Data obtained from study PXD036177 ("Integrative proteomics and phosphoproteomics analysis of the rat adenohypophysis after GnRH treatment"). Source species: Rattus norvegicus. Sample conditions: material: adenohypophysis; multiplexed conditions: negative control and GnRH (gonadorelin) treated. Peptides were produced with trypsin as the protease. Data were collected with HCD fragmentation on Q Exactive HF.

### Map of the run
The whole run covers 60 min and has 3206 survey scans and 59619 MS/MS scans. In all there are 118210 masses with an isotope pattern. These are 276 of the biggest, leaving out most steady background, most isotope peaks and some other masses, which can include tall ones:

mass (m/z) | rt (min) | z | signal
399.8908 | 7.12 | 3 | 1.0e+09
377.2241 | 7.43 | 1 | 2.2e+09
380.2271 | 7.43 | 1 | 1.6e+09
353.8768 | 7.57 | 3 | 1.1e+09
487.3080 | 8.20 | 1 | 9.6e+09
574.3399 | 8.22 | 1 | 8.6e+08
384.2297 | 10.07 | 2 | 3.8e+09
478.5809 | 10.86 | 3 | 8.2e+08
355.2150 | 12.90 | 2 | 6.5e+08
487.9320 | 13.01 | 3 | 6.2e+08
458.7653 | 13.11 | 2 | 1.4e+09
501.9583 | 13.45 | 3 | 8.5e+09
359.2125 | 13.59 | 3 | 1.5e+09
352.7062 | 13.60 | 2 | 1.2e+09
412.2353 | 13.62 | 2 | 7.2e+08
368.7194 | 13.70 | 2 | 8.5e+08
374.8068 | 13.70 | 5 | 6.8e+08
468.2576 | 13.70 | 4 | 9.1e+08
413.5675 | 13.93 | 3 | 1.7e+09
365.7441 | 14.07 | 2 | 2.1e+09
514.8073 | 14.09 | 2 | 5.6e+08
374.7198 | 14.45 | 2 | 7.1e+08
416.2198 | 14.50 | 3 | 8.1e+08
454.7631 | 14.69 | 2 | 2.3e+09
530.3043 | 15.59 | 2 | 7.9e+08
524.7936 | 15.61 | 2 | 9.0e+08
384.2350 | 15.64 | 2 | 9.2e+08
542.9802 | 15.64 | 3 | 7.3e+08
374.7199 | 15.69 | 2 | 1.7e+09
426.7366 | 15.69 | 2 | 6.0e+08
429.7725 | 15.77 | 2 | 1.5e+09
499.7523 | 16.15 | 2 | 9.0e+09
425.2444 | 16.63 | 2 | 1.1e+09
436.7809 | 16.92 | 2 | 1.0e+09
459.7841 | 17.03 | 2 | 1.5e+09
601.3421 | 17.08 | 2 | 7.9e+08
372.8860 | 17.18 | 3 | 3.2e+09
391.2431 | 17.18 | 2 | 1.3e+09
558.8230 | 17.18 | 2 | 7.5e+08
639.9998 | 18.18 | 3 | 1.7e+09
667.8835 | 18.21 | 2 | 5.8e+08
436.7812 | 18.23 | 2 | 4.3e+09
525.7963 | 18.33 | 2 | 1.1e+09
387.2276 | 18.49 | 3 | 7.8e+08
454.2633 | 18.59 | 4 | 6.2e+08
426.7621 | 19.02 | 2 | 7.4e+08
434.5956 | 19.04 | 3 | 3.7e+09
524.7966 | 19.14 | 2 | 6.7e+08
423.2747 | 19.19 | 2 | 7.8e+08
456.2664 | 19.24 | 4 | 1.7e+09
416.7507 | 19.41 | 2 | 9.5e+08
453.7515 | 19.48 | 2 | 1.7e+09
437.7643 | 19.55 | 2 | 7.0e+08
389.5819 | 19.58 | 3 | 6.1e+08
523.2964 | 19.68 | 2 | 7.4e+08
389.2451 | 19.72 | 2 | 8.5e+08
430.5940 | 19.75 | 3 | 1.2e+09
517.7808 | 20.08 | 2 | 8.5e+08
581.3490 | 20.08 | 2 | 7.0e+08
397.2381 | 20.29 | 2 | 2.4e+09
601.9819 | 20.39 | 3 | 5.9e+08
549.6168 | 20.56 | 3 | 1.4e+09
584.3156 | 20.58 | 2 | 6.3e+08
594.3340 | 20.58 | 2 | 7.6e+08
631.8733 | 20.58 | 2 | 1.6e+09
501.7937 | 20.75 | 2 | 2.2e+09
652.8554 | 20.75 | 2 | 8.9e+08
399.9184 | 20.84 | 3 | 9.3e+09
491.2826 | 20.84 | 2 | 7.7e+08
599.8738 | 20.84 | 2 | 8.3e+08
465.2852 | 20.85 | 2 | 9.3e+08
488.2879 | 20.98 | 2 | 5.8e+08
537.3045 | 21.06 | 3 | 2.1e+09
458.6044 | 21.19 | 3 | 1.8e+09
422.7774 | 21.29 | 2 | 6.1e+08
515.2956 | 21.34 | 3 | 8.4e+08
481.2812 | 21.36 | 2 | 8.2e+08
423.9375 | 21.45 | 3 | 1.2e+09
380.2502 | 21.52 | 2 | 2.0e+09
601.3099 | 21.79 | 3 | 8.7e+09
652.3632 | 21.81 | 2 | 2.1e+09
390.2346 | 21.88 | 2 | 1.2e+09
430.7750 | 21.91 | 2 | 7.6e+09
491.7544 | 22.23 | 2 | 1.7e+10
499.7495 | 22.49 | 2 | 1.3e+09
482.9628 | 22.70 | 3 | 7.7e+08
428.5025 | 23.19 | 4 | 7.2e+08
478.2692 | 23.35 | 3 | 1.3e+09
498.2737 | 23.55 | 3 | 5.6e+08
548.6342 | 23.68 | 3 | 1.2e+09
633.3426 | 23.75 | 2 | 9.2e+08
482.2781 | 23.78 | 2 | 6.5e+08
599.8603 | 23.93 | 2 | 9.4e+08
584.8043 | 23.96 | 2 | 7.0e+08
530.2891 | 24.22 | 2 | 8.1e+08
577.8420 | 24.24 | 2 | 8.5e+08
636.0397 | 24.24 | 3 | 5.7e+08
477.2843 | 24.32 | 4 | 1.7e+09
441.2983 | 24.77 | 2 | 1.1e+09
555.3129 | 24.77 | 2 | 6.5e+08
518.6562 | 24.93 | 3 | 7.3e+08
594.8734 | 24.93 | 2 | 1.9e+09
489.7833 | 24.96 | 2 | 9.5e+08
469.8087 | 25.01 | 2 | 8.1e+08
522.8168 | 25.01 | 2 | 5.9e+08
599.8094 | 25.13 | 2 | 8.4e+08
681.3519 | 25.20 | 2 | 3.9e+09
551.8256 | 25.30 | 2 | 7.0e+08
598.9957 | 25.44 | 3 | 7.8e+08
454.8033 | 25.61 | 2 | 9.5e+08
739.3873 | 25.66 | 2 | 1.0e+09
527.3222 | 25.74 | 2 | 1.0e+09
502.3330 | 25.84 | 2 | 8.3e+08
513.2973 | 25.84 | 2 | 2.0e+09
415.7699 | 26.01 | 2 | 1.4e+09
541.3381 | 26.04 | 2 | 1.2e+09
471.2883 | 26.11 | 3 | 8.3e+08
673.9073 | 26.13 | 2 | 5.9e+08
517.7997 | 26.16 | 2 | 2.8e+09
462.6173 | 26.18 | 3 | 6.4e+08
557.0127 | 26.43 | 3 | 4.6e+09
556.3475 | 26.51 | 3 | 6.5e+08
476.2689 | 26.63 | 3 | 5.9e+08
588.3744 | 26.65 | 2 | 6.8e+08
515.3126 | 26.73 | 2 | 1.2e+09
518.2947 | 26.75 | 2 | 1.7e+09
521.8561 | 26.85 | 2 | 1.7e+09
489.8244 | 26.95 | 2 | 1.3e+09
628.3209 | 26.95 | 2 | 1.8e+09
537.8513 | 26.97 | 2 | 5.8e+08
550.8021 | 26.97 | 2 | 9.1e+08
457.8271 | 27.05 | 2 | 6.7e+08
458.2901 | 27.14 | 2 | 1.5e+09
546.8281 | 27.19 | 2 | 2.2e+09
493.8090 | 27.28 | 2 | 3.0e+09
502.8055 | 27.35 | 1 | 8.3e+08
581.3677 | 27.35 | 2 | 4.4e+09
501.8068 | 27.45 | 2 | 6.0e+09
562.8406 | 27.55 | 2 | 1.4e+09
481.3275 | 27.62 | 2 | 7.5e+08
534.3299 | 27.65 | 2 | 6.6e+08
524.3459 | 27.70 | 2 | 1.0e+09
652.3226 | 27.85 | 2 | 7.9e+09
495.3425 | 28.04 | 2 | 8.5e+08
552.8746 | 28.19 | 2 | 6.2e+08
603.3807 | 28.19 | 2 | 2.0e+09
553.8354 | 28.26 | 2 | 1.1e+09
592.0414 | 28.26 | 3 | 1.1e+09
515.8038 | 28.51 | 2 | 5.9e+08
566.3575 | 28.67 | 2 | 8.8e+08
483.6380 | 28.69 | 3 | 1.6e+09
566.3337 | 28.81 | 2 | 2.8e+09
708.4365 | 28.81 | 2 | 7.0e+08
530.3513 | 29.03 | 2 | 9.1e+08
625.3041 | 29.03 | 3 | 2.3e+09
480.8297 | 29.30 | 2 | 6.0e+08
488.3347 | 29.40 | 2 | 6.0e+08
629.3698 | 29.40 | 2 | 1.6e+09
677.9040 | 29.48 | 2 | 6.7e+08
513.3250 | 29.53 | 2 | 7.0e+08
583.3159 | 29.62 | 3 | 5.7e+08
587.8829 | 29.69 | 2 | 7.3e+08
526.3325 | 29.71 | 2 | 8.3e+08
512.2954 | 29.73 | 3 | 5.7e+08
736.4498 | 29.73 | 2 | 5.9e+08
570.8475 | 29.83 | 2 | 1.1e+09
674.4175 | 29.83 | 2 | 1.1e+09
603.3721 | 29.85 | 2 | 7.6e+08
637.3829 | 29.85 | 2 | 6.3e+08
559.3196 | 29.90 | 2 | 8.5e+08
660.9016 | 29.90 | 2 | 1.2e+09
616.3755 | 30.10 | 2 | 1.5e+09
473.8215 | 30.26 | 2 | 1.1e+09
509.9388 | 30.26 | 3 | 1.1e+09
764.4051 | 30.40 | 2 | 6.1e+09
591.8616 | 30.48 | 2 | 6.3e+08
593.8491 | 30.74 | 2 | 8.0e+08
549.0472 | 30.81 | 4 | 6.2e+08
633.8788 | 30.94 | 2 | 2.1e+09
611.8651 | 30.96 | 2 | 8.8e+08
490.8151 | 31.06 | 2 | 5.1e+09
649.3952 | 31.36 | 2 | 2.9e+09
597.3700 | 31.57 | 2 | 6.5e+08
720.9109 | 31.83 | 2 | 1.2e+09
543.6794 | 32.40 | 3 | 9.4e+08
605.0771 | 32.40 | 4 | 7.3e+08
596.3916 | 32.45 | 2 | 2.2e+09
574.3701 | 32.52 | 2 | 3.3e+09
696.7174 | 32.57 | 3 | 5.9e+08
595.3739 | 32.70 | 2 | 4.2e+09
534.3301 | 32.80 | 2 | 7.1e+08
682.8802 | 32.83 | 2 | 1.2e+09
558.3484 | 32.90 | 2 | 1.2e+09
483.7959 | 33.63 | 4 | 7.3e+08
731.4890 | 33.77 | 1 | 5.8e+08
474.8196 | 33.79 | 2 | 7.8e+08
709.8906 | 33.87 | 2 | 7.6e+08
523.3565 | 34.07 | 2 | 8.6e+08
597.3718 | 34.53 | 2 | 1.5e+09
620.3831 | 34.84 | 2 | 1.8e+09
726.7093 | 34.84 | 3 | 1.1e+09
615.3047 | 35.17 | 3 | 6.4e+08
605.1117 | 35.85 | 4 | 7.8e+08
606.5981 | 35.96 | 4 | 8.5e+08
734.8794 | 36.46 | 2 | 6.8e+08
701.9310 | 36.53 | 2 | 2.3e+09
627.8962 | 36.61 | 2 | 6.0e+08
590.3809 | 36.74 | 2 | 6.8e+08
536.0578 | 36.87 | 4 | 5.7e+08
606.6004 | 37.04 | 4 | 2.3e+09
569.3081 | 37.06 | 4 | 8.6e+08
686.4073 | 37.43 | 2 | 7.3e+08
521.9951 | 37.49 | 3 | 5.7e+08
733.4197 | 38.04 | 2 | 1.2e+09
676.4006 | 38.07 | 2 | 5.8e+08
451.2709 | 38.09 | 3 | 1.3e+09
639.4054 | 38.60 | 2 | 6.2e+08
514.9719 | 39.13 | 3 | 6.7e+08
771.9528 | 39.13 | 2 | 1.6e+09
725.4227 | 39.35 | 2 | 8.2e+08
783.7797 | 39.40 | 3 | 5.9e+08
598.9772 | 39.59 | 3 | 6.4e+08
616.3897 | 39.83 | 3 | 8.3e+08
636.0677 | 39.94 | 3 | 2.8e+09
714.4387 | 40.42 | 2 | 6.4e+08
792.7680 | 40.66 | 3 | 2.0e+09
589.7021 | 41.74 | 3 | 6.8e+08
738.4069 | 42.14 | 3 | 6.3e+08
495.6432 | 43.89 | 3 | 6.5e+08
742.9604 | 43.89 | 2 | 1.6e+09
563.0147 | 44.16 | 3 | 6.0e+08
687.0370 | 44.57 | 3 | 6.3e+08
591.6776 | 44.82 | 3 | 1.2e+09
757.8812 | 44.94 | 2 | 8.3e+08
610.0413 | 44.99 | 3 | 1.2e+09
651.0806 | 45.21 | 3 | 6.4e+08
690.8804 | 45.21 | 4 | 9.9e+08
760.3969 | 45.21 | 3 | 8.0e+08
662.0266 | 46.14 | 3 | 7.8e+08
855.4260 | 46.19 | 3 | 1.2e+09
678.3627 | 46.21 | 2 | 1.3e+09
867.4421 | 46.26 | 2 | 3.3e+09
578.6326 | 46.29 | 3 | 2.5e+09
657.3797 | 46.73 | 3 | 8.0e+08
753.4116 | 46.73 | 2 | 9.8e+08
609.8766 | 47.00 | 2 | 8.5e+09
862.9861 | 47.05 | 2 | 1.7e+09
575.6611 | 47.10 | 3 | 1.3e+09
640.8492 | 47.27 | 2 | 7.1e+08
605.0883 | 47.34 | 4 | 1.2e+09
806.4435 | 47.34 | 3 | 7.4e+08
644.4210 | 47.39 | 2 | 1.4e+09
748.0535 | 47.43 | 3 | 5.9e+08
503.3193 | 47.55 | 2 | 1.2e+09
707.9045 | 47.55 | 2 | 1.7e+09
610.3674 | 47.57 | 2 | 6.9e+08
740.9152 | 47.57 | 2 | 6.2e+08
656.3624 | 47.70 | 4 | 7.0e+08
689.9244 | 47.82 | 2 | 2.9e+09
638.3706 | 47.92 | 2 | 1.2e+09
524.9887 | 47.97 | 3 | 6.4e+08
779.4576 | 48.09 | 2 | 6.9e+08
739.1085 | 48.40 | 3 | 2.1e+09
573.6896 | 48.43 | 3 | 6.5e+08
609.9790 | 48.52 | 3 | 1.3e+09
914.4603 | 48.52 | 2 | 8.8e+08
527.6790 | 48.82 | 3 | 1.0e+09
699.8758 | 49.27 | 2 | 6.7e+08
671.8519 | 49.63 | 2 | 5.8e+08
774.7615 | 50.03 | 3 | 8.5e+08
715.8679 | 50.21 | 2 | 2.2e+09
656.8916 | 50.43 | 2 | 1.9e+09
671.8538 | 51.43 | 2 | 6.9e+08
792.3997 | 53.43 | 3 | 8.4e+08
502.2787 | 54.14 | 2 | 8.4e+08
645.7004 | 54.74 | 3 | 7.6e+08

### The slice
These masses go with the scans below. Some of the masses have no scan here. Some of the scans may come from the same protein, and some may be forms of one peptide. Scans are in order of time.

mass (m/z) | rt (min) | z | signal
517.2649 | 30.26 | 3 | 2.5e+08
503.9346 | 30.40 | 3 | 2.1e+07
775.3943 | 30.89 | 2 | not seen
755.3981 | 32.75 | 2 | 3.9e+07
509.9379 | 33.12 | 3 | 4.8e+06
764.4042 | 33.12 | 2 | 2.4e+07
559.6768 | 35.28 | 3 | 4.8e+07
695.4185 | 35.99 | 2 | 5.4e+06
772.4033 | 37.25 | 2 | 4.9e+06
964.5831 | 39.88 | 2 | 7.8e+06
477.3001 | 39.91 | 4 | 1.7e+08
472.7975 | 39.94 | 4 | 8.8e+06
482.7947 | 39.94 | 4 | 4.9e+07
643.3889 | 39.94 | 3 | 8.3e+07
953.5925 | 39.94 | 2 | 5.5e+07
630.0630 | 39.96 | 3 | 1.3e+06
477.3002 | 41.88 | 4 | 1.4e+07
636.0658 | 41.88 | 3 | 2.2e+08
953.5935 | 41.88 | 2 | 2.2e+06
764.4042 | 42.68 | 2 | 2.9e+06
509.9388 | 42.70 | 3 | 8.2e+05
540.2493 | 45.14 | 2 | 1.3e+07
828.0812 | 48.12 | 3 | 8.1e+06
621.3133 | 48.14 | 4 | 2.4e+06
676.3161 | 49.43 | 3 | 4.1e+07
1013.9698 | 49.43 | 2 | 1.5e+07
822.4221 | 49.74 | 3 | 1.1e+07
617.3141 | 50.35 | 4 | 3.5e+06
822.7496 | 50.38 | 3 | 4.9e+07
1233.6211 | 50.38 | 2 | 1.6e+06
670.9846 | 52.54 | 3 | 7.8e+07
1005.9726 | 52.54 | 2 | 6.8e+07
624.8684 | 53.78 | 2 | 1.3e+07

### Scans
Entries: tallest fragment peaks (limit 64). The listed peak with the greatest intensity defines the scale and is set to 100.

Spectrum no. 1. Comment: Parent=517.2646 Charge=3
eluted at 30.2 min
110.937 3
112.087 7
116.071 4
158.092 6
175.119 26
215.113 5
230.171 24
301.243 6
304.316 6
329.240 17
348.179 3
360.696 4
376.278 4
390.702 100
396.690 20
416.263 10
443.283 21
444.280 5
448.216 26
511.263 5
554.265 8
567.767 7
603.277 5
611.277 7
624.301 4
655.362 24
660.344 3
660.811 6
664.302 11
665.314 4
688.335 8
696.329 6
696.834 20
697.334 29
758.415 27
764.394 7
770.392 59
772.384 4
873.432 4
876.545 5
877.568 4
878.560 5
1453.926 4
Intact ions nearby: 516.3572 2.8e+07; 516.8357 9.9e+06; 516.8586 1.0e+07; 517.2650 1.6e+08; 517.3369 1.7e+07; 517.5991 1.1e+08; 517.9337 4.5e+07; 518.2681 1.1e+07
Proposed sequence: [+229.1629]-VNPDDVGGEALGR plus a sodium ion in place of a proton (+21.982 Da), site not determined - 0.90
Assigned peaks: y8(2+) = 390.70; b5 = 770.39; y1 = 175.12; y9(2+) = 448.22; b4 = 655.36; cleaved tag = 230.17; b2 = 443.28; b1 = 329.24; y7-17 = 664.30; y4 = 416.26; Imm-R-17 = 112.09; y12(2+) = 611.28; a1 = 301.24; y1-17 = 158.09; parent-18(3+) = 511.26; y2-17 = 215.11; y6 = 624.30

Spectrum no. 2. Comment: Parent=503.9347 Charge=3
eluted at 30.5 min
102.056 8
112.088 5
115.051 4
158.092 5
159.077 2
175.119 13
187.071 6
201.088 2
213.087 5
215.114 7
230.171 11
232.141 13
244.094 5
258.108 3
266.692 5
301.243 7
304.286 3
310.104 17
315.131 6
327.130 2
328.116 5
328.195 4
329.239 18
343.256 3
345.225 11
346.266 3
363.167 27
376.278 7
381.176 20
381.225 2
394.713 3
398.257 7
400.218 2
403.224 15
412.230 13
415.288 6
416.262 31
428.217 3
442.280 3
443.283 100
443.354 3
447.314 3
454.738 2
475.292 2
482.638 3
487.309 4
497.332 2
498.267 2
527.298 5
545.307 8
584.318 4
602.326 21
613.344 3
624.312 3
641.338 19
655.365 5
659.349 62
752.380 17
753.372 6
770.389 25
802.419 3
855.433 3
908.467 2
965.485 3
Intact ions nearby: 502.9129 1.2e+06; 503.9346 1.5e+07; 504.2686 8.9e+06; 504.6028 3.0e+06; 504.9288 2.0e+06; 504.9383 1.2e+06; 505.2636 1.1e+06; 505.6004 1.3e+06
Against scan 1, the neutral mass is about 39.99 Da lighter. Recurring here: scan 1's b1, b2, b4, y1 and y4. Moved by the same mass, divided by the ion's charge: scan 1's y9(2+) to 428.22.
Proposed sequence: [+229.1629]-VNPDD[-18.0106]VGGEALGR - 0.80; alternatively none of these - 0.20
Assigned peaks: b2 = 443.28; y7 = 659.35; y4 = 416.26; y6 = 602.33; y7-18 = 641.34; b1 = 329.24; b5 = 752.38; internal PDD[-18.0106] = 310.10; y2 = 232.14; y1 = 175.12; cleaved tag = 230.17; y3 = 345.23; Imm-E = 102.06; y5 = 545.31; a1 = 301.24; y2-17 = 215.11; internal GGEA = 315.13; a2 = 415.29; internal GE = 187.07; internal GGE = 244.09; b4 = 655.37; y5-18 = 527.30; y1-17 = 158.09; internal PD = 213.09; Imm-R-17 = 112.09; y3-17 = 328.20; y6-18 = 584.32; internal GG = 115.05; b8 = 965.49; y9 = 855.43; internal GEA = 258.11; y9(2+) = 428.22; internal GE-28 = 159.08; internal EA = 201.09; b7 = 908.47; internal NPD = 327.13

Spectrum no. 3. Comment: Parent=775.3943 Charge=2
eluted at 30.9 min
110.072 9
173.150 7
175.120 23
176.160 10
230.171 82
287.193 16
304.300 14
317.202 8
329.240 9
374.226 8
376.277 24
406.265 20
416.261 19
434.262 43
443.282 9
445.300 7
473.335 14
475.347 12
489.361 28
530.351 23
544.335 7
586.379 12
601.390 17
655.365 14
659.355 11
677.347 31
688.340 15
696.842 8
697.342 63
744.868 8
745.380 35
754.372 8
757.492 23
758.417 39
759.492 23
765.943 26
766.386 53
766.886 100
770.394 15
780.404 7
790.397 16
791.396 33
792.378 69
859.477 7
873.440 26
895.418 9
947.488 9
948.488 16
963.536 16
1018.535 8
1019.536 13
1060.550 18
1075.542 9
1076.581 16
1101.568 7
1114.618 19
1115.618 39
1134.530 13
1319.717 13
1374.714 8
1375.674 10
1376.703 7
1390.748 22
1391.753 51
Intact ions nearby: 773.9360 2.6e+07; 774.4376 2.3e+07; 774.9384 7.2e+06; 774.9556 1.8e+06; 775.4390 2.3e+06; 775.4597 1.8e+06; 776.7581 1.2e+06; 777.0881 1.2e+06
The same neutral mass as scan 1, in a different charge state. A modification may sit on another residue here, which would move the fragments between the two sites. The peaks in common include that scan's b1, b2, y1 and y4.
Proposed sequence: [+229.1629]-VNPDDVGGEALGR + a sodium ion in place of a proton (+21.982 Da) (site open) - 0.90
Assigned peaks: parent-17(2+) = 766.89; cleaved tag = 230.17; b5 = 792.38; parent-18(2+) = 766.39; y8 = 758.42; b4 = 677.35; y9 = 873.44; y1 = 175.12; y4 = 416.26; b9 = 1134.53; y7 = 659.36; b12 = 1375.67; b2 = 443.28; b1 = 329.24

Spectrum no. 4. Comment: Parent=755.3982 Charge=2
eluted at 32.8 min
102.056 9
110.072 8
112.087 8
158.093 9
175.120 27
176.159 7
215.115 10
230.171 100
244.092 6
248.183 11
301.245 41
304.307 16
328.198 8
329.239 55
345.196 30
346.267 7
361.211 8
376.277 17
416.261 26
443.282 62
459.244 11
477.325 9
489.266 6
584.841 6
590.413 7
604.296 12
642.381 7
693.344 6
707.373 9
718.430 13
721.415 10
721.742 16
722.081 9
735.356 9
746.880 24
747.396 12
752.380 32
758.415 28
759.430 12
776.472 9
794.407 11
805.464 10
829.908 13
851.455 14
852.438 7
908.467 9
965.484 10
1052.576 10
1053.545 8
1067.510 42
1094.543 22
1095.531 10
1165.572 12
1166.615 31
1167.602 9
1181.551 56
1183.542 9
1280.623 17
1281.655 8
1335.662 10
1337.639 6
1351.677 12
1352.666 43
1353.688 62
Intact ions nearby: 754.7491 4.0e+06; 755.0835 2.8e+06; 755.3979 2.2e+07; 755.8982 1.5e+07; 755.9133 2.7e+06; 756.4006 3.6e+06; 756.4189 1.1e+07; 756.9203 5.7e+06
Proposed sequence: [+229.1629]-VNPD[-18.0106]DVGGEALGR - 0.45; alternatively [+229.1629]-VNPDD[-18.0106]VGGEALGR - 0.45
Same sequence; the site is what is uncertain.
Assigned peaks (top candidate): cleaved tag = 230.17; b2 = 443.28; y12 = 1181.55; b1 = 329.24; y11 = 1067.51; a1 = 301.25; b5 = 752.38; y8 = 758.42; y1 = 175.12; y4 = 416.26; parent-17(2+) = 746.88; b9 = 1094.54; b6 = 851.46; b10 = 1165.57; b12 = 1335.66; y2-17 = 215.12; b8 = 965.48; b5-17 = 735.36; b7 = 908.47; Imm-E = 102.06; y1-17 = 158.09; y3-17 = 328.20; Imm-R-17 = 112.09; internal GGE = 244.09

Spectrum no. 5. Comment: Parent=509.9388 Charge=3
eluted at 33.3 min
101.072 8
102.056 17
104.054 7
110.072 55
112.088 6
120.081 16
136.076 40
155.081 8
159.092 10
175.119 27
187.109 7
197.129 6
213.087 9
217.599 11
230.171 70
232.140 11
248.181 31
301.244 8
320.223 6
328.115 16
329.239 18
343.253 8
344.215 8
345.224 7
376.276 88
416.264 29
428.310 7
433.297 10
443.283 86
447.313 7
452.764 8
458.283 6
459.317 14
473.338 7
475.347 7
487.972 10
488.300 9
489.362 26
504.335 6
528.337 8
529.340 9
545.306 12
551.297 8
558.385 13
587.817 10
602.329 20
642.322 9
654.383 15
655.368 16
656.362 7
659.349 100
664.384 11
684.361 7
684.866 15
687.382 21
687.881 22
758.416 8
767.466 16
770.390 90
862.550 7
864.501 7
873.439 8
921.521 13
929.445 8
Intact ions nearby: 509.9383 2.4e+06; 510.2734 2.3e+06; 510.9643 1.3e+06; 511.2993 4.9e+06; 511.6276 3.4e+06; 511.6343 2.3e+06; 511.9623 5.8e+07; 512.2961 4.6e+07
Against scan 1, the neutral mass is about 21.98 Da lighter. Recurring here: scan 1's b1, b2, b4, b5, y1 and y4. Moved by the same mass: scan 1's y6 to 602.33.
Proposed sequence: [+229.1629]-VNPDDVGGEALGR - 0.99
Assigned peaks: y7 = 659.35; b5 = 770.39; b2 = 443.28; cleaved tag = 230.17; y4 = 416.26; y1 = 175.12; y6 = 602.33; b1 = 329.24; Imm-E = 102.06; internal PDD = 328.12; b4 = 655.37; y5 = 545.31; y2 = 232.14; y7-17 = 642.32; y8 = 758.42; y9 = 873.44; a1 = 301.24; y3 = 345.22; Imm-R-17 = 112.09

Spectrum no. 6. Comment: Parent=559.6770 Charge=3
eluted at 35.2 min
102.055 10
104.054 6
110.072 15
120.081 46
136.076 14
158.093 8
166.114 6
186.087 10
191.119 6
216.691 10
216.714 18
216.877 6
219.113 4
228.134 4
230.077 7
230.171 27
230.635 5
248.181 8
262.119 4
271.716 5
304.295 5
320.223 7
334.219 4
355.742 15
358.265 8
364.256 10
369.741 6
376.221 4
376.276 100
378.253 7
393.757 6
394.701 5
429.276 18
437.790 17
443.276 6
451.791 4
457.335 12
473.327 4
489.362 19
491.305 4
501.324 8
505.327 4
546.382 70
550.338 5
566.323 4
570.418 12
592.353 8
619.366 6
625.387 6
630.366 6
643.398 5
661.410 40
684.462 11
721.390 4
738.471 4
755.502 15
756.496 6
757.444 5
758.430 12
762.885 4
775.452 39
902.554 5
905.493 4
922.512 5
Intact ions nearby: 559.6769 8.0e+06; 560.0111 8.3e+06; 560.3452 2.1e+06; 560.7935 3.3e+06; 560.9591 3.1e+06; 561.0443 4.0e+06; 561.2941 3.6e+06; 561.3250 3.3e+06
Proposed sequence: [+229.1629]-KVINAFNDGLK[+229.1629] - 0.75; alternatively K[+229.1629]VINAFNDGLK[+229.1629] - 0.20
Same sequence; the site is what is uncertain.
Assigned peaks (top candidate): y1 = 376.28; y3 = 546.38; Imm-F = 120.08; y4 = 661.41; y5 = 775.45; cleaved tag = 230.17; y2 = 489.36; b5 = 755.50; b2 = 457.34; y5-17 = 758.43; b3 = 570.42; b4 = 684.46; internal NA = 186.09; internal NA-28 = 158.09; b1 = 358.27; internal ND = 230.08; b5(2+) = 378.25; b6-17(2+) = 443.28; b5-17(2+) = 369.74; internal AF-28 = 191.12; y5-18 = 757.44; y4-18 = 643.40; b4-17(2+) = 334.22; b5-17 = 738.47; internal AF = 219.11; internal IN = 228.13; y6-17 = 905.49; internal FN = 262.12; b8(2+) = 566.32; b6(2+) = 451.79

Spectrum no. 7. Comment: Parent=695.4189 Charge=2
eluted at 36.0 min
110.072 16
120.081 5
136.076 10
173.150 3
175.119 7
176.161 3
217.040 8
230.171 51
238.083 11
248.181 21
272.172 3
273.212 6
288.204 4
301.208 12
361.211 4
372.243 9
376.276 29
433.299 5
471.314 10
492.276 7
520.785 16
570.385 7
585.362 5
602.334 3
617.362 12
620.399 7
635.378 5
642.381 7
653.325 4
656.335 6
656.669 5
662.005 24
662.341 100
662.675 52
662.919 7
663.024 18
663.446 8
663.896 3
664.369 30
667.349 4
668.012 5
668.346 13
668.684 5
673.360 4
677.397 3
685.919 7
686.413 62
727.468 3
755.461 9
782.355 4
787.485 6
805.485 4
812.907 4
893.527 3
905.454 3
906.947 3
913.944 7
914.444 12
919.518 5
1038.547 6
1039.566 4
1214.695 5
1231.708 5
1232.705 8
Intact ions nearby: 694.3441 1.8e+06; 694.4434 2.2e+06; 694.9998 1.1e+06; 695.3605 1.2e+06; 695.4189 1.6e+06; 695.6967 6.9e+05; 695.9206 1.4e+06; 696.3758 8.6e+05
Proposed sequence: [+229.1629]-AAVNGLW[+15.9949]GK[+229.1629] - 0.90
Assigned peaks: parent-18(2+) = 686.41; cleaved tag = 230.17; y1 = 376.28; b1 = 301.21; y3-18 = 617.36; b3 = 471.31; b2 = 372.24; b6 = 755.46; b5 = 642.38; a1 = 273.21; y2 = 433.30; b4 = 585.36; y6 = 919.52; y3 = 635.38; y5 = 805.49; a6 = 727.47

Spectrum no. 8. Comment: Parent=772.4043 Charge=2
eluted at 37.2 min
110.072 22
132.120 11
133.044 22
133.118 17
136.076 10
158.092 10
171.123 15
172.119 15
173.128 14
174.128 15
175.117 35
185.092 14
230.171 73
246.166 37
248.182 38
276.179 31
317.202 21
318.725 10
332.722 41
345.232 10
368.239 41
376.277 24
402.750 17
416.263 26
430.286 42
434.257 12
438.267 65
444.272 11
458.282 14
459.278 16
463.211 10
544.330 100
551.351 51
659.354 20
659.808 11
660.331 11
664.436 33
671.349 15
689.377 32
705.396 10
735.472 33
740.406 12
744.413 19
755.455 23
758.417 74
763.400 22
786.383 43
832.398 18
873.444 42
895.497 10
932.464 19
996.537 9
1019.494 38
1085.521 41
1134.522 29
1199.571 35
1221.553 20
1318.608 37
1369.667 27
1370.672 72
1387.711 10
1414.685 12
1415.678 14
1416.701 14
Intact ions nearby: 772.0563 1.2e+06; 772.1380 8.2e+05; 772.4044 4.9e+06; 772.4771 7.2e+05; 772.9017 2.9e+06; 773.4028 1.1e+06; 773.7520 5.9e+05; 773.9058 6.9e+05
Proposed sequence: unidentified

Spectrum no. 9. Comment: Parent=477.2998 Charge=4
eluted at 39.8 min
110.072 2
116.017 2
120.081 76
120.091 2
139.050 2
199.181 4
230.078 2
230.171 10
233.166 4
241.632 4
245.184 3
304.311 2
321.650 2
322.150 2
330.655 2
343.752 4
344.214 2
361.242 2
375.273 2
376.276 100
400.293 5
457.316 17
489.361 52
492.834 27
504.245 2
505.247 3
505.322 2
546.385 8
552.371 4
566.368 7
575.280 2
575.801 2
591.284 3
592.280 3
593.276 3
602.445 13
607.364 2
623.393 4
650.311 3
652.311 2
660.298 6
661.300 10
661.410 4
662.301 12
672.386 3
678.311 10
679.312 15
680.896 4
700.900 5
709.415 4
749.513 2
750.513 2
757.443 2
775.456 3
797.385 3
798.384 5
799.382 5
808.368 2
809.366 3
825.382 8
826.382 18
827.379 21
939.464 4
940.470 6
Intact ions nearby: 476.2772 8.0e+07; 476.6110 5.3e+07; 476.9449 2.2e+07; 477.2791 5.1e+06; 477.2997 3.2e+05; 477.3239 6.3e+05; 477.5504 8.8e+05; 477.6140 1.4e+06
Proposed sequence: [+229.1629]-K[+229.1629]VINAFNDGLK[+229.1629] - 0.99
Assigned peaks: y1 = 376.28; Imm-F = 120.08; y2 = 489.36; b5(2+) = 492.83; b4(2+) = 457.32; cleaved tag = 230.17; y3 = 546.39; b6(2+) = 566.37; b3(2+) = 400.29; b9-17(2+) = 700.90; b2(2+) = 343.75; b8(2+) = 680.90; b9(2+) = 709.42; b7(2+) = 623.39; y4 = 661.41; b8-17(2+) = 672.39; y5 = 775.46; y2(2+) = 245.18; internal ND = 230.08; y5-18 = 757.44
Looks chimeric with: [+229.1629]-NC[+57.0215]SSFLIK[+229.1629] (3+, m/z 476.28): b2 = 504.25; y3 = 602.45; b4 = 678.31; y4 = 749.51; b5 = 825.38

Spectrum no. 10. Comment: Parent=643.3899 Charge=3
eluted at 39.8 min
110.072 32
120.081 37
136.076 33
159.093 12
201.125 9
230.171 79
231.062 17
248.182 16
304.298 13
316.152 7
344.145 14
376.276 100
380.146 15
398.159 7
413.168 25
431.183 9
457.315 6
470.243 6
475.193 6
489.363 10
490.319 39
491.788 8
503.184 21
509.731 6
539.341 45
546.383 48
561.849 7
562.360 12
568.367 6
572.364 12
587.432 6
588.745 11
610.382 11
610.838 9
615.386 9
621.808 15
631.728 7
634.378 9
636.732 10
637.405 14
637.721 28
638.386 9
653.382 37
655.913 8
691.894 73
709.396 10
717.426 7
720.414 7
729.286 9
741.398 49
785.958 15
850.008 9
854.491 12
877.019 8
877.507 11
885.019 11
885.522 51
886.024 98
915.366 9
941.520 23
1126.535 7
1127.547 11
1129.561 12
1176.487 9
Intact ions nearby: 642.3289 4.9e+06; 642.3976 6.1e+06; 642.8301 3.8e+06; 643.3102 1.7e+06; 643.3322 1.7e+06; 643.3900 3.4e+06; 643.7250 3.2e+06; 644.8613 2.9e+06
Compared with scan 9, this peptide measures about 21.98 Da heavier. The peaks in common include that scan's b4(2+), y1, y2 and y3. Shifted by that mass, divided by the ion's charge: that scan's b8(2+) to 691.89, b9(2+) to 720.41.
Proposed sequence: [+229.1629]-K[+229.1629]VINAFNDGLK[+229.1629] + a sodium ion in place of a proton (+21.982 Da) (site open) - 0.90
Assigned peaks: y1 = 376.28; cleaved tag = 230.17; b8(2+) = 691.89; y3 = 546.38; Imm-F = 120.08; parent-17(3+) = 637.72; y8 = 1129.56; y2 = 489.36; b9(2+) = 720.41; b4(2+) = 457.32; b1 = 587.43

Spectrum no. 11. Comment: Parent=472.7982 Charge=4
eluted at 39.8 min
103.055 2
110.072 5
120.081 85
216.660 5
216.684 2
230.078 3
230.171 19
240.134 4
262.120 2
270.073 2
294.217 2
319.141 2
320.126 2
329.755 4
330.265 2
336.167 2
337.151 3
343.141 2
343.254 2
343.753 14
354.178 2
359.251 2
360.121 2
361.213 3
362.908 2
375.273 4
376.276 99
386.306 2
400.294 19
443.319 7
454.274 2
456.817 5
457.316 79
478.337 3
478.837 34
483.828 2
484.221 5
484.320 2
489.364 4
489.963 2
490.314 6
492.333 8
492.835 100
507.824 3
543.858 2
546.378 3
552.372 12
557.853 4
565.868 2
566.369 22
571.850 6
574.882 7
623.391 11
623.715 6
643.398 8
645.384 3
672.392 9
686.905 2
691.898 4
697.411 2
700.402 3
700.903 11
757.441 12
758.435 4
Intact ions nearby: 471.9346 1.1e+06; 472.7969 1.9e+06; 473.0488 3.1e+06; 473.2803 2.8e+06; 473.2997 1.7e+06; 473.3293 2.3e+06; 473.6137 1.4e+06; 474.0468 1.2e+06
Against scan 9, the neutral mass is about 18.01 Da lighter. Shared peaks include that scan's b3(2+), b4(2+), b5(2+), b6(2+), b7(2+), y1, y2 and y3. Shifted by that mass: scan 9's y4 to 643.40, y5 to 757.44.
Proposed sequence: [+229.1629]-K[+229.1629]VINAFND[-18.0106]GLK[+229.1629] - 0.90
Assigned peaks: b5(2+) = 492.84; y1 = 376.28; Imm-F = 120.08; b4(2+) = 457.32; b6(2+) = 566.37; b3(2+) = 400.29; cleaved tag = 230.17; b2(2+) = 343.75; y5 = 757.44; b7(2+) = 623.39; y4 = 643.40; b9-17(2+) = 691.90; b6-17(2+) = 557.85; y2 = 489.36; y3 = 546.38; b1(2+) = 294.22; b5-17(2+) = 484.32; b5-18(2+) = 483.83; internal FN = 262.12; y1-17 = 359.25

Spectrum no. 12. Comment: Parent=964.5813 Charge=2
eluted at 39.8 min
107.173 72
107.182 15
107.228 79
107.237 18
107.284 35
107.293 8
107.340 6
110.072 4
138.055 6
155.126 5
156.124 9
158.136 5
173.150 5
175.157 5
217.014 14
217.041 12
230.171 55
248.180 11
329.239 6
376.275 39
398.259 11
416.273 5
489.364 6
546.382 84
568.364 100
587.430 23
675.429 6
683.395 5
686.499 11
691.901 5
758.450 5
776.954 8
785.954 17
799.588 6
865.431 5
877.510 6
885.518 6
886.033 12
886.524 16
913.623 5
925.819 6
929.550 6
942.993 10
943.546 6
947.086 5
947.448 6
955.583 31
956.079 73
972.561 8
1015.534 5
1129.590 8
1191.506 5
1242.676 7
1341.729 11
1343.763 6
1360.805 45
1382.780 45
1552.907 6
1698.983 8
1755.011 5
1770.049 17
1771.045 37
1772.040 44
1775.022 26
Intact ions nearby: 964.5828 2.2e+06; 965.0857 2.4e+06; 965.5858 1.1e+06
Same neutral mass as scan 10, in a different charge state and at about the same time. The peaks in common include that scan's b1, b8(2+), y1, y2 and y3.
Proposed sequence: [+229.1629]-K[+229.1629]VINAFNDGLK[+229.1629] with a sodium ion in place of a proton (+21.982 Da) (unlocalised) - 0.90
Assigned peaks: y3 = 546.38; parent-17(2+) = 956.08; cleaved tag = 230.17; b8 = 1382.78; y1 = 376.28; parent-18(2+) = 955.58; b1 = 587.43; y10 = 1341.73; b2 = 686.50; b10(2+) = 776.95; y8 = 1129.59; y9 = 1242.68; b10 = 1552.91; b3 = 799.59; y2 = 489.36; y4 = 683.40; b8(2+) = 691.90; y7 = 1015.53; b4 = 913.62

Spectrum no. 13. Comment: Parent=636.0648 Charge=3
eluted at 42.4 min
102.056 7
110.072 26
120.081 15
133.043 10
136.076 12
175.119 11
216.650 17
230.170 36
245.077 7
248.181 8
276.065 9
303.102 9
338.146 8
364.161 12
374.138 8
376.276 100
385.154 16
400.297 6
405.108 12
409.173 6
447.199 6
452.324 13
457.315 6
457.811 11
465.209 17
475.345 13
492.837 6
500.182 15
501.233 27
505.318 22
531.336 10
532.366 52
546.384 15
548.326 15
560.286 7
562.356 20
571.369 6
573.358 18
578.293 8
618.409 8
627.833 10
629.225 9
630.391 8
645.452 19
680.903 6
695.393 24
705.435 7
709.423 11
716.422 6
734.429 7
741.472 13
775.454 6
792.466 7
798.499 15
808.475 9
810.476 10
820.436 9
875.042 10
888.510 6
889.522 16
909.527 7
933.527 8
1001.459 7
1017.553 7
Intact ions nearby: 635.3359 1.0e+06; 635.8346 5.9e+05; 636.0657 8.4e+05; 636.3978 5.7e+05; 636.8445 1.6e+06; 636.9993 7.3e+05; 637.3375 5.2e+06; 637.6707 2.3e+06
The same neutral mass as scan 9, at another charge, but 3 min later. Shared peaks include scan 9's b3(2+), b4(2+), b5(2+), b8(2+), b9(2+), y1, y3 and y5.
Proposed sequence: [+229.1629]-K[+229.1629]VINAFNDGLK[+229.1629] - 0.99
Assigned peaks: y1 = 376.28; cleaved tag = 230.17; Imm-F = 120.08; y3 = 546.38; b9(2+) = 709.42; parent-17(3+) = 630.39; b5(2+) = 492.84; b8(2+) = 680.90; internal NAFN = 447.20; y5 = 775.45; b4(2+) = 457.32; b3(2+) = 400.30
Looks chimeric with: [+229.1629]-ITSPLM[+15.9949]EPSSIEK[+229.1629] (3+, m/z 636.03): y2 = 505.32; b3 = 531.34; y3 = 618.41; y4 = 705.44; b5 = 741.47; y5 = 792.47; b6 = 888.51; y6 = 889.52; b7 = 1017.55

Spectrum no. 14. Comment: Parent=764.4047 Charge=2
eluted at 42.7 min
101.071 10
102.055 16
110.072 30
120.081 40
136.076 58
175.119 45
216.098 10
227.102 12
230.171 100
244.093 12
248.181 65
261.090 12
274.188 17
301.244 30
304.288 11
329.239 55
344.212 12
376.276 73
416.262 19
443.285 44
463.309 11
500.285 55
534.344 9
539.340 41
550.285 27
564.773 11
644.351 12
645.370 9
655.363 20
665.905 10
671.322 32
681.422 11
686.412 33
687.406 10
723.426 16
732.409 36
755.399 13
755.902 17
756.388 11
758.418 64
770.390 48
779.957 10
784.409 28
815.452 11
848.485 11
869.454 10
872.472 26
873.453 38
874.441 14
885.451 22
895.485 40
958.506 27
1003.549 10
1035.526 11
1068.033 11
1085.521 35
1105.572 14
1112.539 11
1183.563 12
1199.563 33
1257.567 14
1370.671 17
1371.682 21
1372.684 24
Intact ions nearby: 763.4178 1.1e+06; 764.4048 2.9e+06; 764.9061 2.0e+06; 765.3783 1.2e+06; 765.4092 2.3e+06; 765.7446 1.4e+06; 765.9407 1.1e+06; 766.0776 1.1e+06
Same neutral mass as scan 5, in a different charge state, but 9 min later. The peaks in common include that scan's b1, b2, b4, b5, y1, y4, y8 and y9.
Proposed sequence: [+229.1629]-VNPDDVGGEALGR - 0.99
Assigned peaks: cleaved tag = 230.17; y8 = 758.42; b1 = 329.24; b5 = 770.39; y1 = 175.12; b2 = 443.29; y9 = 873.45; y11 = 1085.52; y12 = 1199.56; a1 = 301.24; b4 = 655.36; y4 = 416.26; parent-17(2+) = 755.90; Imm-E = 102.06; parent-18(2+) = 755.40; b10 = 1183.56; internal GGE = 244.09; b9 = 1112.54; b6 = 869.45

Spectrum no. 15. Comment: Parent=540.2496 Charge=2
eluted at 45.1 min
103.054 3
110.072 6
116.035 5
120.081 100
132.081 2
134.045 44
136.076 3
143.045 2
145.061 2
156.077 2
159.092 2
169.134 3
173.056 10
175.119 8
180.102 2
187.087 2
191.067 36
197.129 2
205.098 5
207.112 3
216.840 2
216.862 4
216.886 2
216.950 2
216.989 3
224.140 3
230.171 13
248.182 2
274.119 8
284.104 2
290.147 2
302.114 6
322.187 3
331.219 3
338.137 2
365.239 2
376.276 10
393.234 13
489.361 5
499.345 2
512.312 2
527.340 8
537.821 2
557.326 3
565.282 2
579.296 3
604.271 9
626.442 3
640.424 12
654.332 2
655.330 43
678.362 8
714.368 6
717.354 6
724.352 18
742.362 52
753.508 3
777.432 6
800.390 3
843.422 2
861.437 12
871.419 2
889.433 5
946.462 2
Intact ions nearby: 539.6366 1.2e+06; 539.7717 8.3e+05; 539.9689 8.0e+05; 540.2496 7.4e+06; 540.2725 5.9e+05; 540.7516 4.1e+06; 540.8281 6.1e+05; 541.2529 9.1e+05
Proposed sequence: [+229.1629]-YFDSFGD - 0.95
Assigned peaks: Imm-F = 120.08; b4 = 742.36; y1 = 134.05; b3 = 655.33; y2 = 191.07; b4-18 = 724.35; b1 = 393.23; cleaved tag = 230.17; a5 = 861.44; y2-18 = 173.06; a4 = 714.37; internal FG = 205.10; b5 = 889.43; y1-18 = 116.04; Imm-Y = 136.08; a1 = 365.24; b5-18 = 871.42; a2 = 512.31; y3 = 338.14

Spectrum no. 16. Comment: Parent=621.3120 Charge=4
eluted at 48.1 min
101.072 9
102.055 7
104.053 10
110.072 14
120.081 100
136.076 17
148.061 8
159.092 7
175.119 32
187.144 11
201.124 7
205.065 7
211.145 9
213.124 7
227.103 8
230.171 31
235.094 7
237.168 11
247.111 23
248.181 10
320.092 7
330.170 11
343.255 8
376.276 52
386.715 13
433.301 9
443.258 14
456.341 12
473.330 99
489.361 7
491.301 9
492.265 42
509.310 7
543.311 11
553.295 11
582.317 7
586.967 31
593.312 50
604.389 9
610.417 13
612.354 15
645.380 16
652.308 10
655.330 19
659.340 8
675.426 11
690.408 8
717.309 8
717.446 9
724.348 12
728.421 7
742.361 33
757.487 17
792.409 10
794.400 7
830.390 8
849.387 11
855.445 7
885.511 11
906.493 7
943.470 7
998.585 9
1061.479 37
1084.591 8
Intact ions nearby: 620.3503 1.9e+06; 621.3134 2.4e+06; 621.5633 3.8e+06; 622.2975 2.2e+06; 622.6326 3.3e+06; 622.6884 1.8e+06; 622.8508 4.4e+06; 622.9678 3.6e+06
Proposed sequence: [+229.1629]-YFDSFGDLSSASAIM[+15.9949]GN[+0.9840]PK[+229.1629] - 0.90
Assigned peaks: Imm-F = 120.08; y2 = 473.33; y1 = 376.28; b7 = 1061.48; b4 = 742.36; cleaved tag = 230.17; b3 = 655.33; Imm-Y = 136.08; y4 = 645.38; b4-18 = 724.35; y2(2+) = 237.17; y5 = 792.41; Imm-M = 104.05; internal M[+15.9949]GN[+0.9840] = 320.09

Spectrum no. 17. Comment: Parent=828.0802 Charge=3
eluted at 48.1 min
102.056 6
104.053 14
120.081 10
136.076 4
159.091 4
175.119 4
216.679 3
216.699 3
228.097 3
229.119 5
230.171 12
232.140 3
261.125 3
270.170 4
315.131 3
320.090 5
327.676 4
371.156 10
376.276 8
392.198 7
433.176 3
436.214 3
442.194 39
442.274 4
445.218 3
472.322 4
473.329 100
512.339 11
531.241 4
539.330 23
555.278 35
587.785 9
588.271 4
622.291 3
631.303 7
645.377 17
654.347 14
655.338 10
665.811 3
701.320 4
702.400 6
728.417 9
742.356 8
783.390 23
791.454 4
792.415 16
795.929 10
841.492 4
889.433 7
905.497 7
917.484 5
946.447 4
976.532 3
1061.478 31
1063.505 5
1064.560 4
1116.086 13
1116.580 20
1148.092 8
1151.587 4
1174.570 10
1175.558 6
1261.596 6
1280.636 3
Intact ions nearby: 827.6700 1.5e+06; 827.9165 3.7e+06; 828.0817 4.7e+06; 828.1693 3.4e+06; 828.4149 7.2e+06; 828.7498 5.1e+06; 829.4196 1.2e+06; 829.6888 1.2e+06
The same neutral mass as scan 16, at another charge and at about the same time. Recurring here: scan 16's b3, b4, b7, y1, y2, y4 and y5.
Proposed sequence: [+229.1629]-YFDSFGDLSSASAIM[+15.9949]GN[+0.9840]PK[+229.1629] - 0.95
Assigned peaks: y2 = 473.33; b7 = 1061.48; y9-18 = 1116.58; y4 = 645.38; y5 = 792.42; Imm-M = 104.05; cleaved tag = 230.17; Imm-F = 120.08; b8 = 1174.57; b3 = 655.34; y5-64 = 728.42; y1 = 376.28; b4 = 742.36; y6 = 905.50; b5 = 889.43; b9 = 1261.60; internal DL = 229.12; internal M[+15.9949]GN[+0.9840] = 320.09; b6 = 946.45; Imm-Y = 136.08; internal IM[+15.9949]GN[+0.9840] = 433.18; y7 = 976.53; internal IM[+15.9949] = 261.13

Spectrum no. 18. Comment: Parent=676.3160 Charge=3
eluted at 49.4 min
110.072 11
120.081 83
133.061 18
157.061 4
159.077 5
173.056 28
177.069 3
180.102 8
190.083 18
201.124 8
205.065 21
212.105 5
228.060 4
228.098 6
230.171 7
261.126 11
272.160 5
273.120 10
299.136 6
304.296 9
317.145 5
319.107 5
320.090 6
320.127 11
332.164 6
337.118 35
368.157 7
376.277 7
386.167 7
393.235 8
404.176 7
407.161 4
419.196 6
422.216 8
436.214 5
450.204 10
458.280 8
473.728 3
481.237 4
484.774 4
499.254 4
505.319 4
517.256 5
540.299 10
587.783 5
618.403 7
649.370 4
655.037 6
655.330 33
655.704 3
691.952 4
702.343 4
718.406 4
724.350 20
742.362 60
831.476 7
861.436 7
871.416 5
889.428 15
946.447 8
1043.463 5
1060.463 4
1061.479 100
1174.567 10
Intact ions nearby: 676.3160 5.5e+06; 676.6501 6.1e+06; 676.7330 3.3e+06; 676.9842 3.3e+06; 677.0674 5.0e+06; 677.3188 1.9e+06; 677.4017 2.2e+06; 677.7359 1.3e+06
Relative to scan 17, this peptide measures about 455.29 Da lighter. The peaks in common include that scan's b3, b4, b5, b6, b7 and b8. Moved by the same mass: that scan's y4 to 190.08 (y2 here), y5 to 337.12 (y3 here), y6 to 450.20 (y4 here).
Proposed sequence: [+229.1629]-YFDSFGDLSSASAIM[+15.9949]GN - 0.99
Assigned peaks: b7 = 1061.48; Imm-F = 120.08; b4 = 742.36; y3 = 337.12; b3 = 655.33; y2-17 = 173.06; internal M[+15.9949]G = 205.07; b4-18 = 724.35; y1 = 133.06; y2 = 190.08; b5 = 889.43; internal IM[+15.9949] = 261.13; internal FGD = 320.13; y3-64 = 273.12; b8 = 1174.57; y4 = 450.20; b2 = 540.30; internal LS = 201.12; b6 = 946.45; b1 = 393.24; cleaved tag = 230.17; a5 = 861.44; internal AIM[+15.9949] = 332.16; internal SAIM[+15.9949] = 419.20; y3-17 = 320.09; internal SAI = 272.16; b7-18 = 1043.46; b5-18 = 871.42; internal SA = 159.08; y3-18 = 319.11; internal SASA = 317.15; y8-64 = 702.34; internal M[+15.9949]G-28 = 177.07

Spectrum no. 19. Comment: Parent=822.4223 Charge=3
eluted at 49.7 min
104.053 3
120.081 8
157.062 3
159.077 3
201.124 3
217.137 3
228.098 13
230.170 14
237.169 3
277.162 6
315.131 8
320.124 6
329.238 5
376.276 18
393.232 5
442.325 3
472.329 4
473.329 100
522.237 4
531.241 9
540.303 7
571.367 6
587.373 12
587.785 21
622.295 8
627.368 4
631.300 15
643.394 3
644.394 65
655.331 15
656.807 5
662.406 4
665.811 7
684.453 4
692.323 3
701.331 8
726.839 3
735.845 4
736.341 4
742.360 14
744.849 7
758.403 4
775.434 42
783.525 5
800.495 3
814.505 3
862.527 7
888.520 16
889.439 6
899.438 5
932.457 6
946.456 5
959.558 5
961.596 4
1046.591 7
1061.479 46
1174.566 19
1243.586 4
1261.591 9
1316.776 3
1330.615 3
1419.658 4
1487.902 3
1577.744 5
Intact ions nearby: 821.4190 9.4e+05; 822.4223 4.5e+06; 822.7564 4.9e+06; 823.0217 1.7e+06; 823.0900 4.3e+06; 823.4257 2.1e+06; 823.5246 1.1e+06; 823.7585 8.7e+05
Compared with scan 15, this peptide measures about 1385.76 Da heavier. Recurring here: that scan's b1, b3, b4 and b5.
Proposed sequence: [+229.1629]-YFDSFGDLSSASAIMGNPK[+229.1629] - 0.99
Assigned peaks: y2 = 473.33; y4 = 644.39; b7 = 1061.48; y5 = 775.43; b8 = 1174.57; y1 = 376.28; y6 = 888.52; b3 = 655.33; b4 = 742.36; cleaved tag = 230.17; y3 = 587.37; b9 = 1261.59; Imm-F = 120.08; y8 = 1046.59; b2 = 540.30; internal FGD = 320.12; b5 = 889.44; b6 = 946.46; b1 = 393.23; b13 = 1577.74; y7 = 959.56; y5-17 = 758.40; b9-18 = 1243.59; b11 = 1419.66; y4-17 = 627.37; internal SA = 159.08; Imm-M = 104.05; y2(2+) = 237.17; b10-18 = 1330.62; internal LS = 201.12

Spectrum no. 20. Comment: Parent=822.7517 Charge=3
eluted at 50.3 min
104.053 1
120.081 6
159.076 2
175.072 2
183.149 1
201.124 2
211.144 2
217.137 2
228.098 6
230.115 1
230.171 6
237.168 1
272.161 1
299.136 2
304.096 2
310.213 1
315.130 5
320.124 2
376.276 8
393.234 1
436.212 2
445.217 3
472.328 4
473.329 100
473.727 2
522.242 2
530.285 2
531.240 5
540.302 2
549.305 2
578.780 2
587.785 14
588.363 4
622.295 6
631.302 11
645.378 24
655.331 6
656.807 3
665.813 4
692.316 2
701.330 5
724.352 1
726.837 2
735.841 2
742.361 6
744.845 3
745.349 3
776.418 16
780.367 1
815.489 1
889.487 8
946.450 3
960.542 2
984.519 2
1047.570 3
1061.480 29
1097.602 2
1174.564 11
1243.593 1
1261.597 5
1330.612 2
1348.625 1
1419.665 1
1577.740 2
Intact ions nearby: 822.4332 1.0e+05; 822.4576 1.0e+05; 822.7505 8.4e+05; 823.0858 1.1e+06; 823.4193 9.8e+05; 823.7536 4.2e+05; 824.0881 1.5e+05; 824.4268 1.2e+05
Compared with scan 19, this peptide measures about 0.99 Da heavier. The peaks in common include that scan's b7, b8, b9, b11, b13, y1, y2 and y2(2+). Shifted by that mass: that scan's y4 to 645.38, y5 to 776.42, y7 to 960.54, y8 to 1047.57.
Proposed sequence: [+229.1629]-YFDSFGDLSSASAIMGN[+0.9840]PK[+229.1629] - 0.99
Assigned peaks: y2 = 473.33; b7 = 1061.48; y4 = 645.38; y5 = 776.42; b8 = 1174.56; y1 = 376.28; cleaved tag = 230.17; Imm-F = 120.08; b4 = 742.36; b3 = 655.33; b9 = 1261.60; b6 = 946.45; y8 = 1047.57; internal FGD = 320.12; y7 = 960.54; internal SA = 159.08; b13 = 1577.74; b10-18 = 1330.61; internal MGN[+0.9840] = 304.10; internal LS = 201.12; b2 = 540.30; internal SS = 175.07; b4-18 = 724.35; y2(2+) = 237.17; b1 = 393.23; b9-18 = 1243.59; b11 = 1419.67; Imm-M = 104.05; internal ASA = 230.12; b10 = 1348.63; internal SAI = 272.16

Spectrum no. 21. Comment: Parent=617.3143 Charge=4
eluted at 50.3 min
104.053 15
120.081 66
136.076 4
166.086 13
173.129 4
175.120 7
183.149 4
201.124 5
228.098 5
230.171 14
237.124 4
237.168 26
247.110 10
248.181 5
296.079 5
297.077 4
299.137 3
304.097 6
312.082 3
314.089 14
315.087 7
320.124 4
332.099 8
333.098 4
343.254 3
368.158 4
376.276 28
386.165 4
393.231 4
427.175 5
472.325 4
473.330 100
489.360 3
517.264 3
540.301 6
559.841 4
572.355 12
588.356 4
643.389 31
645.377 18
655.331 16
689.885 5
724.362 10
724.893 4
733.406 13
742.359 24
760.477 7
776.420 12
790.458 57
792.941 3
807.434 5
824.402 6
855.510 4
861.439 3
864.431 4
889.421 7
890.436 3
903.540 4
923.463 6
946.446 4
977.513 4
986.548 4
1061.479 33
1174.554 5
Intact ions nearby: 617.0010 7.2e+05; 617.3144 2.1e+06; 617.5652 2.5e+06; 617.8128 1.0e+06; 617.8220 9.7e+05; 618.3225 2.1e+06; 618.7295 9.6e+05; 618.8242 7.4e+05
The same neutral mass as scan 20, in a different charge state and at about the same time. Shared peaks include that scan's b6, b7, b8, y1, y2, y2(2+), y4 and y5.
Proposed sequence: [+229.1629]-YFDSFGDLSSASAIMGN[+0.9840]PK[+229.1629] - 0.99
Assigned peaks: y2 = 473.33; Imm-F = 120.08; b7 = 1061.48; y1 = 376.28; y2(2+) = 237.17; b4 = 742.36; y4 = 645.38; b3 = 655.33; Imm-M = 104.05; cleaved tag = 230.17; y5 = 776.42; b4-18 = 724.36; b5 = 889.42; internal MGN[+0.9840] = 304.10; b2 = 540.30; internal LS = 201.12; b8 = 1174.55; Imm-Y = 136.08; y3 = 588.36; b1 = 393.23; b6 = 946.45; internal FGD = 320.12; internal LS-28 = 173.13; a5 = 861.44

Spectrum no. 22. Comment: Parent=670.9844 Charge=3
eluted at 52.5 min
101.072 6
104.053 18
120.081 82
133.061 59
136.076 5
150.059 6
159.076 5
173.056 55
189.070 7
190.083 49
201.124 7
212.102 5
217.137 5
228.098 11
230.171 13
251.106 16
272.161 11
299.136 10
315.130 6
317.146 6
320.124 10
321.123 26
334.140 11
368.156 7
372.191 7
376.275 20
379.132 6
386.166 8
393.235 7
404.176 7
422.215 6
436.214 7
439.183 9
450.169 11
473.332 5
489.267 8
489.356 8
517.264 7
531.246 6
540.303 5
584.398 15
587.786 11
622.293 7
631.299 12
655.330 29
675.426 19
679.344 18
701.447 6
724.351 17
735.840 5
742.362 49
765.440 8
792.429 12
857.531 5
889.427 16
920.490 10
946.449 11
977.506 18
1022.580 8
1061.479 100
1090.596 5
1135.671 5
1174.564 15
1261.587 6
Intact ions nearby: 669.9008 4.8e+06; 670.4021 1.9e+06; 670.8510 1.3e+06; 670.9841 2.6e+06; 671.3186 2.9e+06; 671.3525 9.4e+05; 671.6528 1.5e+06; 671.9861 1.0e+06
Against scan 18, the neutral mass is about 15.99 Da lighter. The peaks in common include scan 18's b3, b4, b5, b6, b7, b8, y1 and y2. Shifted by that mass: that scan's y3 to 321.12.
Proposed sequence: [+229.1629]-YFDSFGDLSSASAIMGN - 0.99
Assigned peaks: b7 = 1061.48; Imm-F = 120.08; y1 = 133.06; y2-17 = 173.06; y2 = 190.08; b4 = 742.36; b3 = 655.33; y3 = 321.12; Imm-M = 104.05; b4-18 = 724.35; b5 = 889.43; b8 = 1174.56; cleaved tag = 230.17; b6 = 946.45; internal SAI = 272.16; internal FGD = 320.12; internal MG = 189.07; internal LS = 201.12; b1 = 393.24; internal SASA = 317.15; b9 = 1261.59; b2 = 540.30; internal SA = 159.08; Imm-Y = 136.08

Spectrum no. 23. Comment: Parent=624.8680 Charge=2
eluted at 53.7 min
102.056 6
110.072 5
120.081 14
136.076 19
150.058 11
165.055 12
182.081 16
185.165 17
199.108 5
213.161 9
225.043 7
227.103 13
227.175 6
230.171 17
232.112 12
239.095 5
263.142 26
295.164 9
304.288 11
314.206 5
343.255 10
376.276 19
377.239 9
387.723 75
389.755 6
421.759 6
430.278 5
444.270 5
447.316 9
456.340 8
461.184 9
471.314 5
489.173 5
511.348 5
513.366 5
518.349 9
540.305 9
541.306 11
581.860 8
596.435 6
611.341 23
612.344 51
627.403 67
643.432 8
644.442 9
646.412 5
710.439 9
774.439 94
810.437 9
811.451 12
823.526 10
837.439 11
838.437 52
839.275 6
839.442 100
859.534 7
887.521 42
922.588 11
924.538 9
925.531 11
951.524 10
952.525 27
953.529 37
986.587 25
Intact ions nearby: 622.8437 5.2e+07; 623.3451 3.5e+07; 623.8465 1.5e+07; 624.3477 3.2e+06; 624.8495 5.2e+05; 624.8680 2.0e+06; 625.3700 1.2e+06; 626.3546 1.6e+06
Proposed sequence: [+229.1629]-LLGNM[+15.9949]IVIM - 0.99
Assigned peaks: b5 = 774.44; b4 = 627.40; b6 = 887.52; y2 = 263.14; b7 = 986.59; cleaved tag = 230.17; b7-64 = 922.59; y1 = 150.06; b6-64 = 823.53; b1 = 343.26; b5-64 = 710.44; b2 = 456.34; b3 = 513.37

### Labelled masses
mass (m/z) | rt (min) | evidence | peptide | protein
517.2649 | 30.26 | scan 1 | [+229.1629]-VNPDDVGGEALGR, carrying a sodium ion in place of a proton (+21.982 Da) at an undetermined site | Hbb (or a close relative)
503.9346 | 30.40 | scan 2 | [+229.1629]-VNPDD[-18.0106]VGGEALGR (uncertain) | Hbb (or a close relative), if the peptide is right
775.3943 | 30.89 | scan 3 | [+229.1629]-VNPDDVGGEALGR with a sodium ion in place of a proton (+21.982 Da); the site is not settled | Hbb (or a close relative)
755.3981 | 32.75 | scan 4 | [+229.1629]-VNPD[-18.0106]DVGGEALGR (site uncertain) | Hbb (or a close relative)
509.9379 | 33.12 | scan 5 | [+229.1629]-VNPDDVGGEALGR | Hbb (or a close relative)
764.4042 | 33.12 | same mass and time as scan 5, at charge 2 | [+229.1629]-VNPDDVGGEALGR | Hbb (or a close relative)
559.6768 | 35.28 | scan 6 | [+229.1629]-KVINAFNDGLK[+229.1629] (site uncertain) | Hbb (or a close relative)
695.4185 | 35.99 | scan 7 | [+229.1629]-AAVNGLW[+15.9949]GK[+229.1629] | Hbb (or a close relative)
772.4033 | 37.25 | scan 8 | no label | -
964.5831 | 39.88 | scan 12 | [+229.1629]-K[+229.1629]VINAFNDGLK[+229.1629] with a sodium ion in place of a proton (+21.982 Da) (unlocalised) | Hbb (or a close relative)
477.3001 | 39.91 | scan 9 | [+229.1629]-K[+229.1629]VINAFNDGLK[+229.1629] | Hbb (or a close relative)
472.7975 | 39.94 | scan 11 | [+229.1629]-K[+229.1629]VINAFND[-18.0106]GLK[+229.1629] | Hbb (or a close relative)
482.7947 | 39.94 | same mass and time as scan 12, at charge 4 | [+229.1629]-K[+229.1629]VINAFNDGLK[+229.1629] with a sodium ion in place of a proton (+21.982 Da); the site is not settled | Hbb (or a close relative)
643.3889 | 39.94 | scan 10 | [+229.1629]-K[+229.1629]VINAFNDGLK[+229.1629] with a sodium ion in place of a proton (+21.982 Da) (unlocalised) | Hbb (or a close relative)
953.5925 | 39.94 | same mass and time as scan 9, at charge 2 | [+229.1629]-K[+229.1629]VINAFNDGLK[+229.1629] | Hbb (or a close relative)
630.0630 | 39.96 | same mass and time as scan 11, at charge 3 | [+229.1629]-K[+229.1629]VINAFND[-18.0106]GLK[+229.1629] | Hbb (or a close relative)
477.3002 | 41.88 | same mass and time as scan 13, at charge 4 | [+229.1629]-K[+229.1629]VINAFNDGLK[+229.1629] | Hbb (or a close relative)
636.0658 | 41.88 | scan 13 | [+229.1629]-K[+229.1629]VINAFNDGLK[+229.1629] | Hbb (or a close relative)
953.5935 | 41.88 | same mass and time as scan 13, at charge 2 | [+229.1629]-K[+229.1629]VINAFNDGLK[+229.1629] | Hbb (or a close relative)
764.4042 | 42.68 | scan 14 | [+229.1629]-VNPDDVGGEALGR | Hbb (or a close relative)
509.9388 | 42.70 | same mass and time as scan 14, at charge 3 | [+229.1629]-VNPDDVGGEALGR | Hbb (or a close relative)
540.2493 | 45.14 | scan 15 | [+229.1629]-YFDSFGD | Hbb (or a close relative)
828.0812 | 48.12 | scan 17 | [+229.1629]-YFDSFGDLSSASAIM[+15.9949]GN[+0.9840]PK[+229.1629] | Hbb (or a close relative)
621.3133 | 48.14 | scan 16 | [+229.1629]-YFDSFGDLSSASAIM[+15.9949]GN[+0.9840]PK[+229.1629] | Hbb (or a close relative)
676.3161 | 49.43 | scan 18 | [+229.1629]-YFDSFGDLSSASAIM[+15.9949]GN | Hbb (or a close relative)
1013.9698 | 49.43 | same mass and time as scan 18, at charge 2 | [+229.1629]-YFDSFGDLSSASAIM[+15.9949]GN | Hbb (or a close relative)
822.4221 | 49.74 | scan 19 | [+229.1629]-YFDSFGDLSSASAIMGNPK[+229.1629] | Hbb (or a close relative)
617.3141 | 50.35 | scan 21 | [+229.1629]-YFDSFGDLSSASAIMGN[+0.9840]PK[+229.1629] | Hbb (or a close relative)
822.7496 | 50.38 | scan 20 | [+229.1629]-YFDSFGDLSSASAIMGN[+0.9840]PK[+229.1629] | Hbb (or a close relative)
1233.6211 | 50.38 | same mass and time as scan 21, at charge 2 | [+229.1629]-YFDSFGDLSSASAIMGN[+0.9840]PK[+229.1629] | Hbb (or a close relative)
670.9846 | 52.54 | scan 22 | [+229.1629]-YFDSFGDLSSASAIMGN | Hbb (or a close relative)
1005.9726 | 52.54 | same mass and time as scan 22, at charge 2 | [+229.1629]-YFDSFGDLSSASAIMGN | Hbb (or a close relative)
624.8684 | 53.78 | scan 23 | [+229.1629]-LLGNM[+15.9949]IVIM | a variant or close relative of Hbb

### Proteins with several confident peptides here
- Scans 1, 3, 4, 5, 6, 7, 9, 10, 11, 12, 13, 14, 15, 16, 17, 18, 19, 20, 21, 22 and 23: 7 peptides of Hemoglobin subunit beta-1 (Hbb, P02091) or of its close relatives. Scan 2 may belong here too.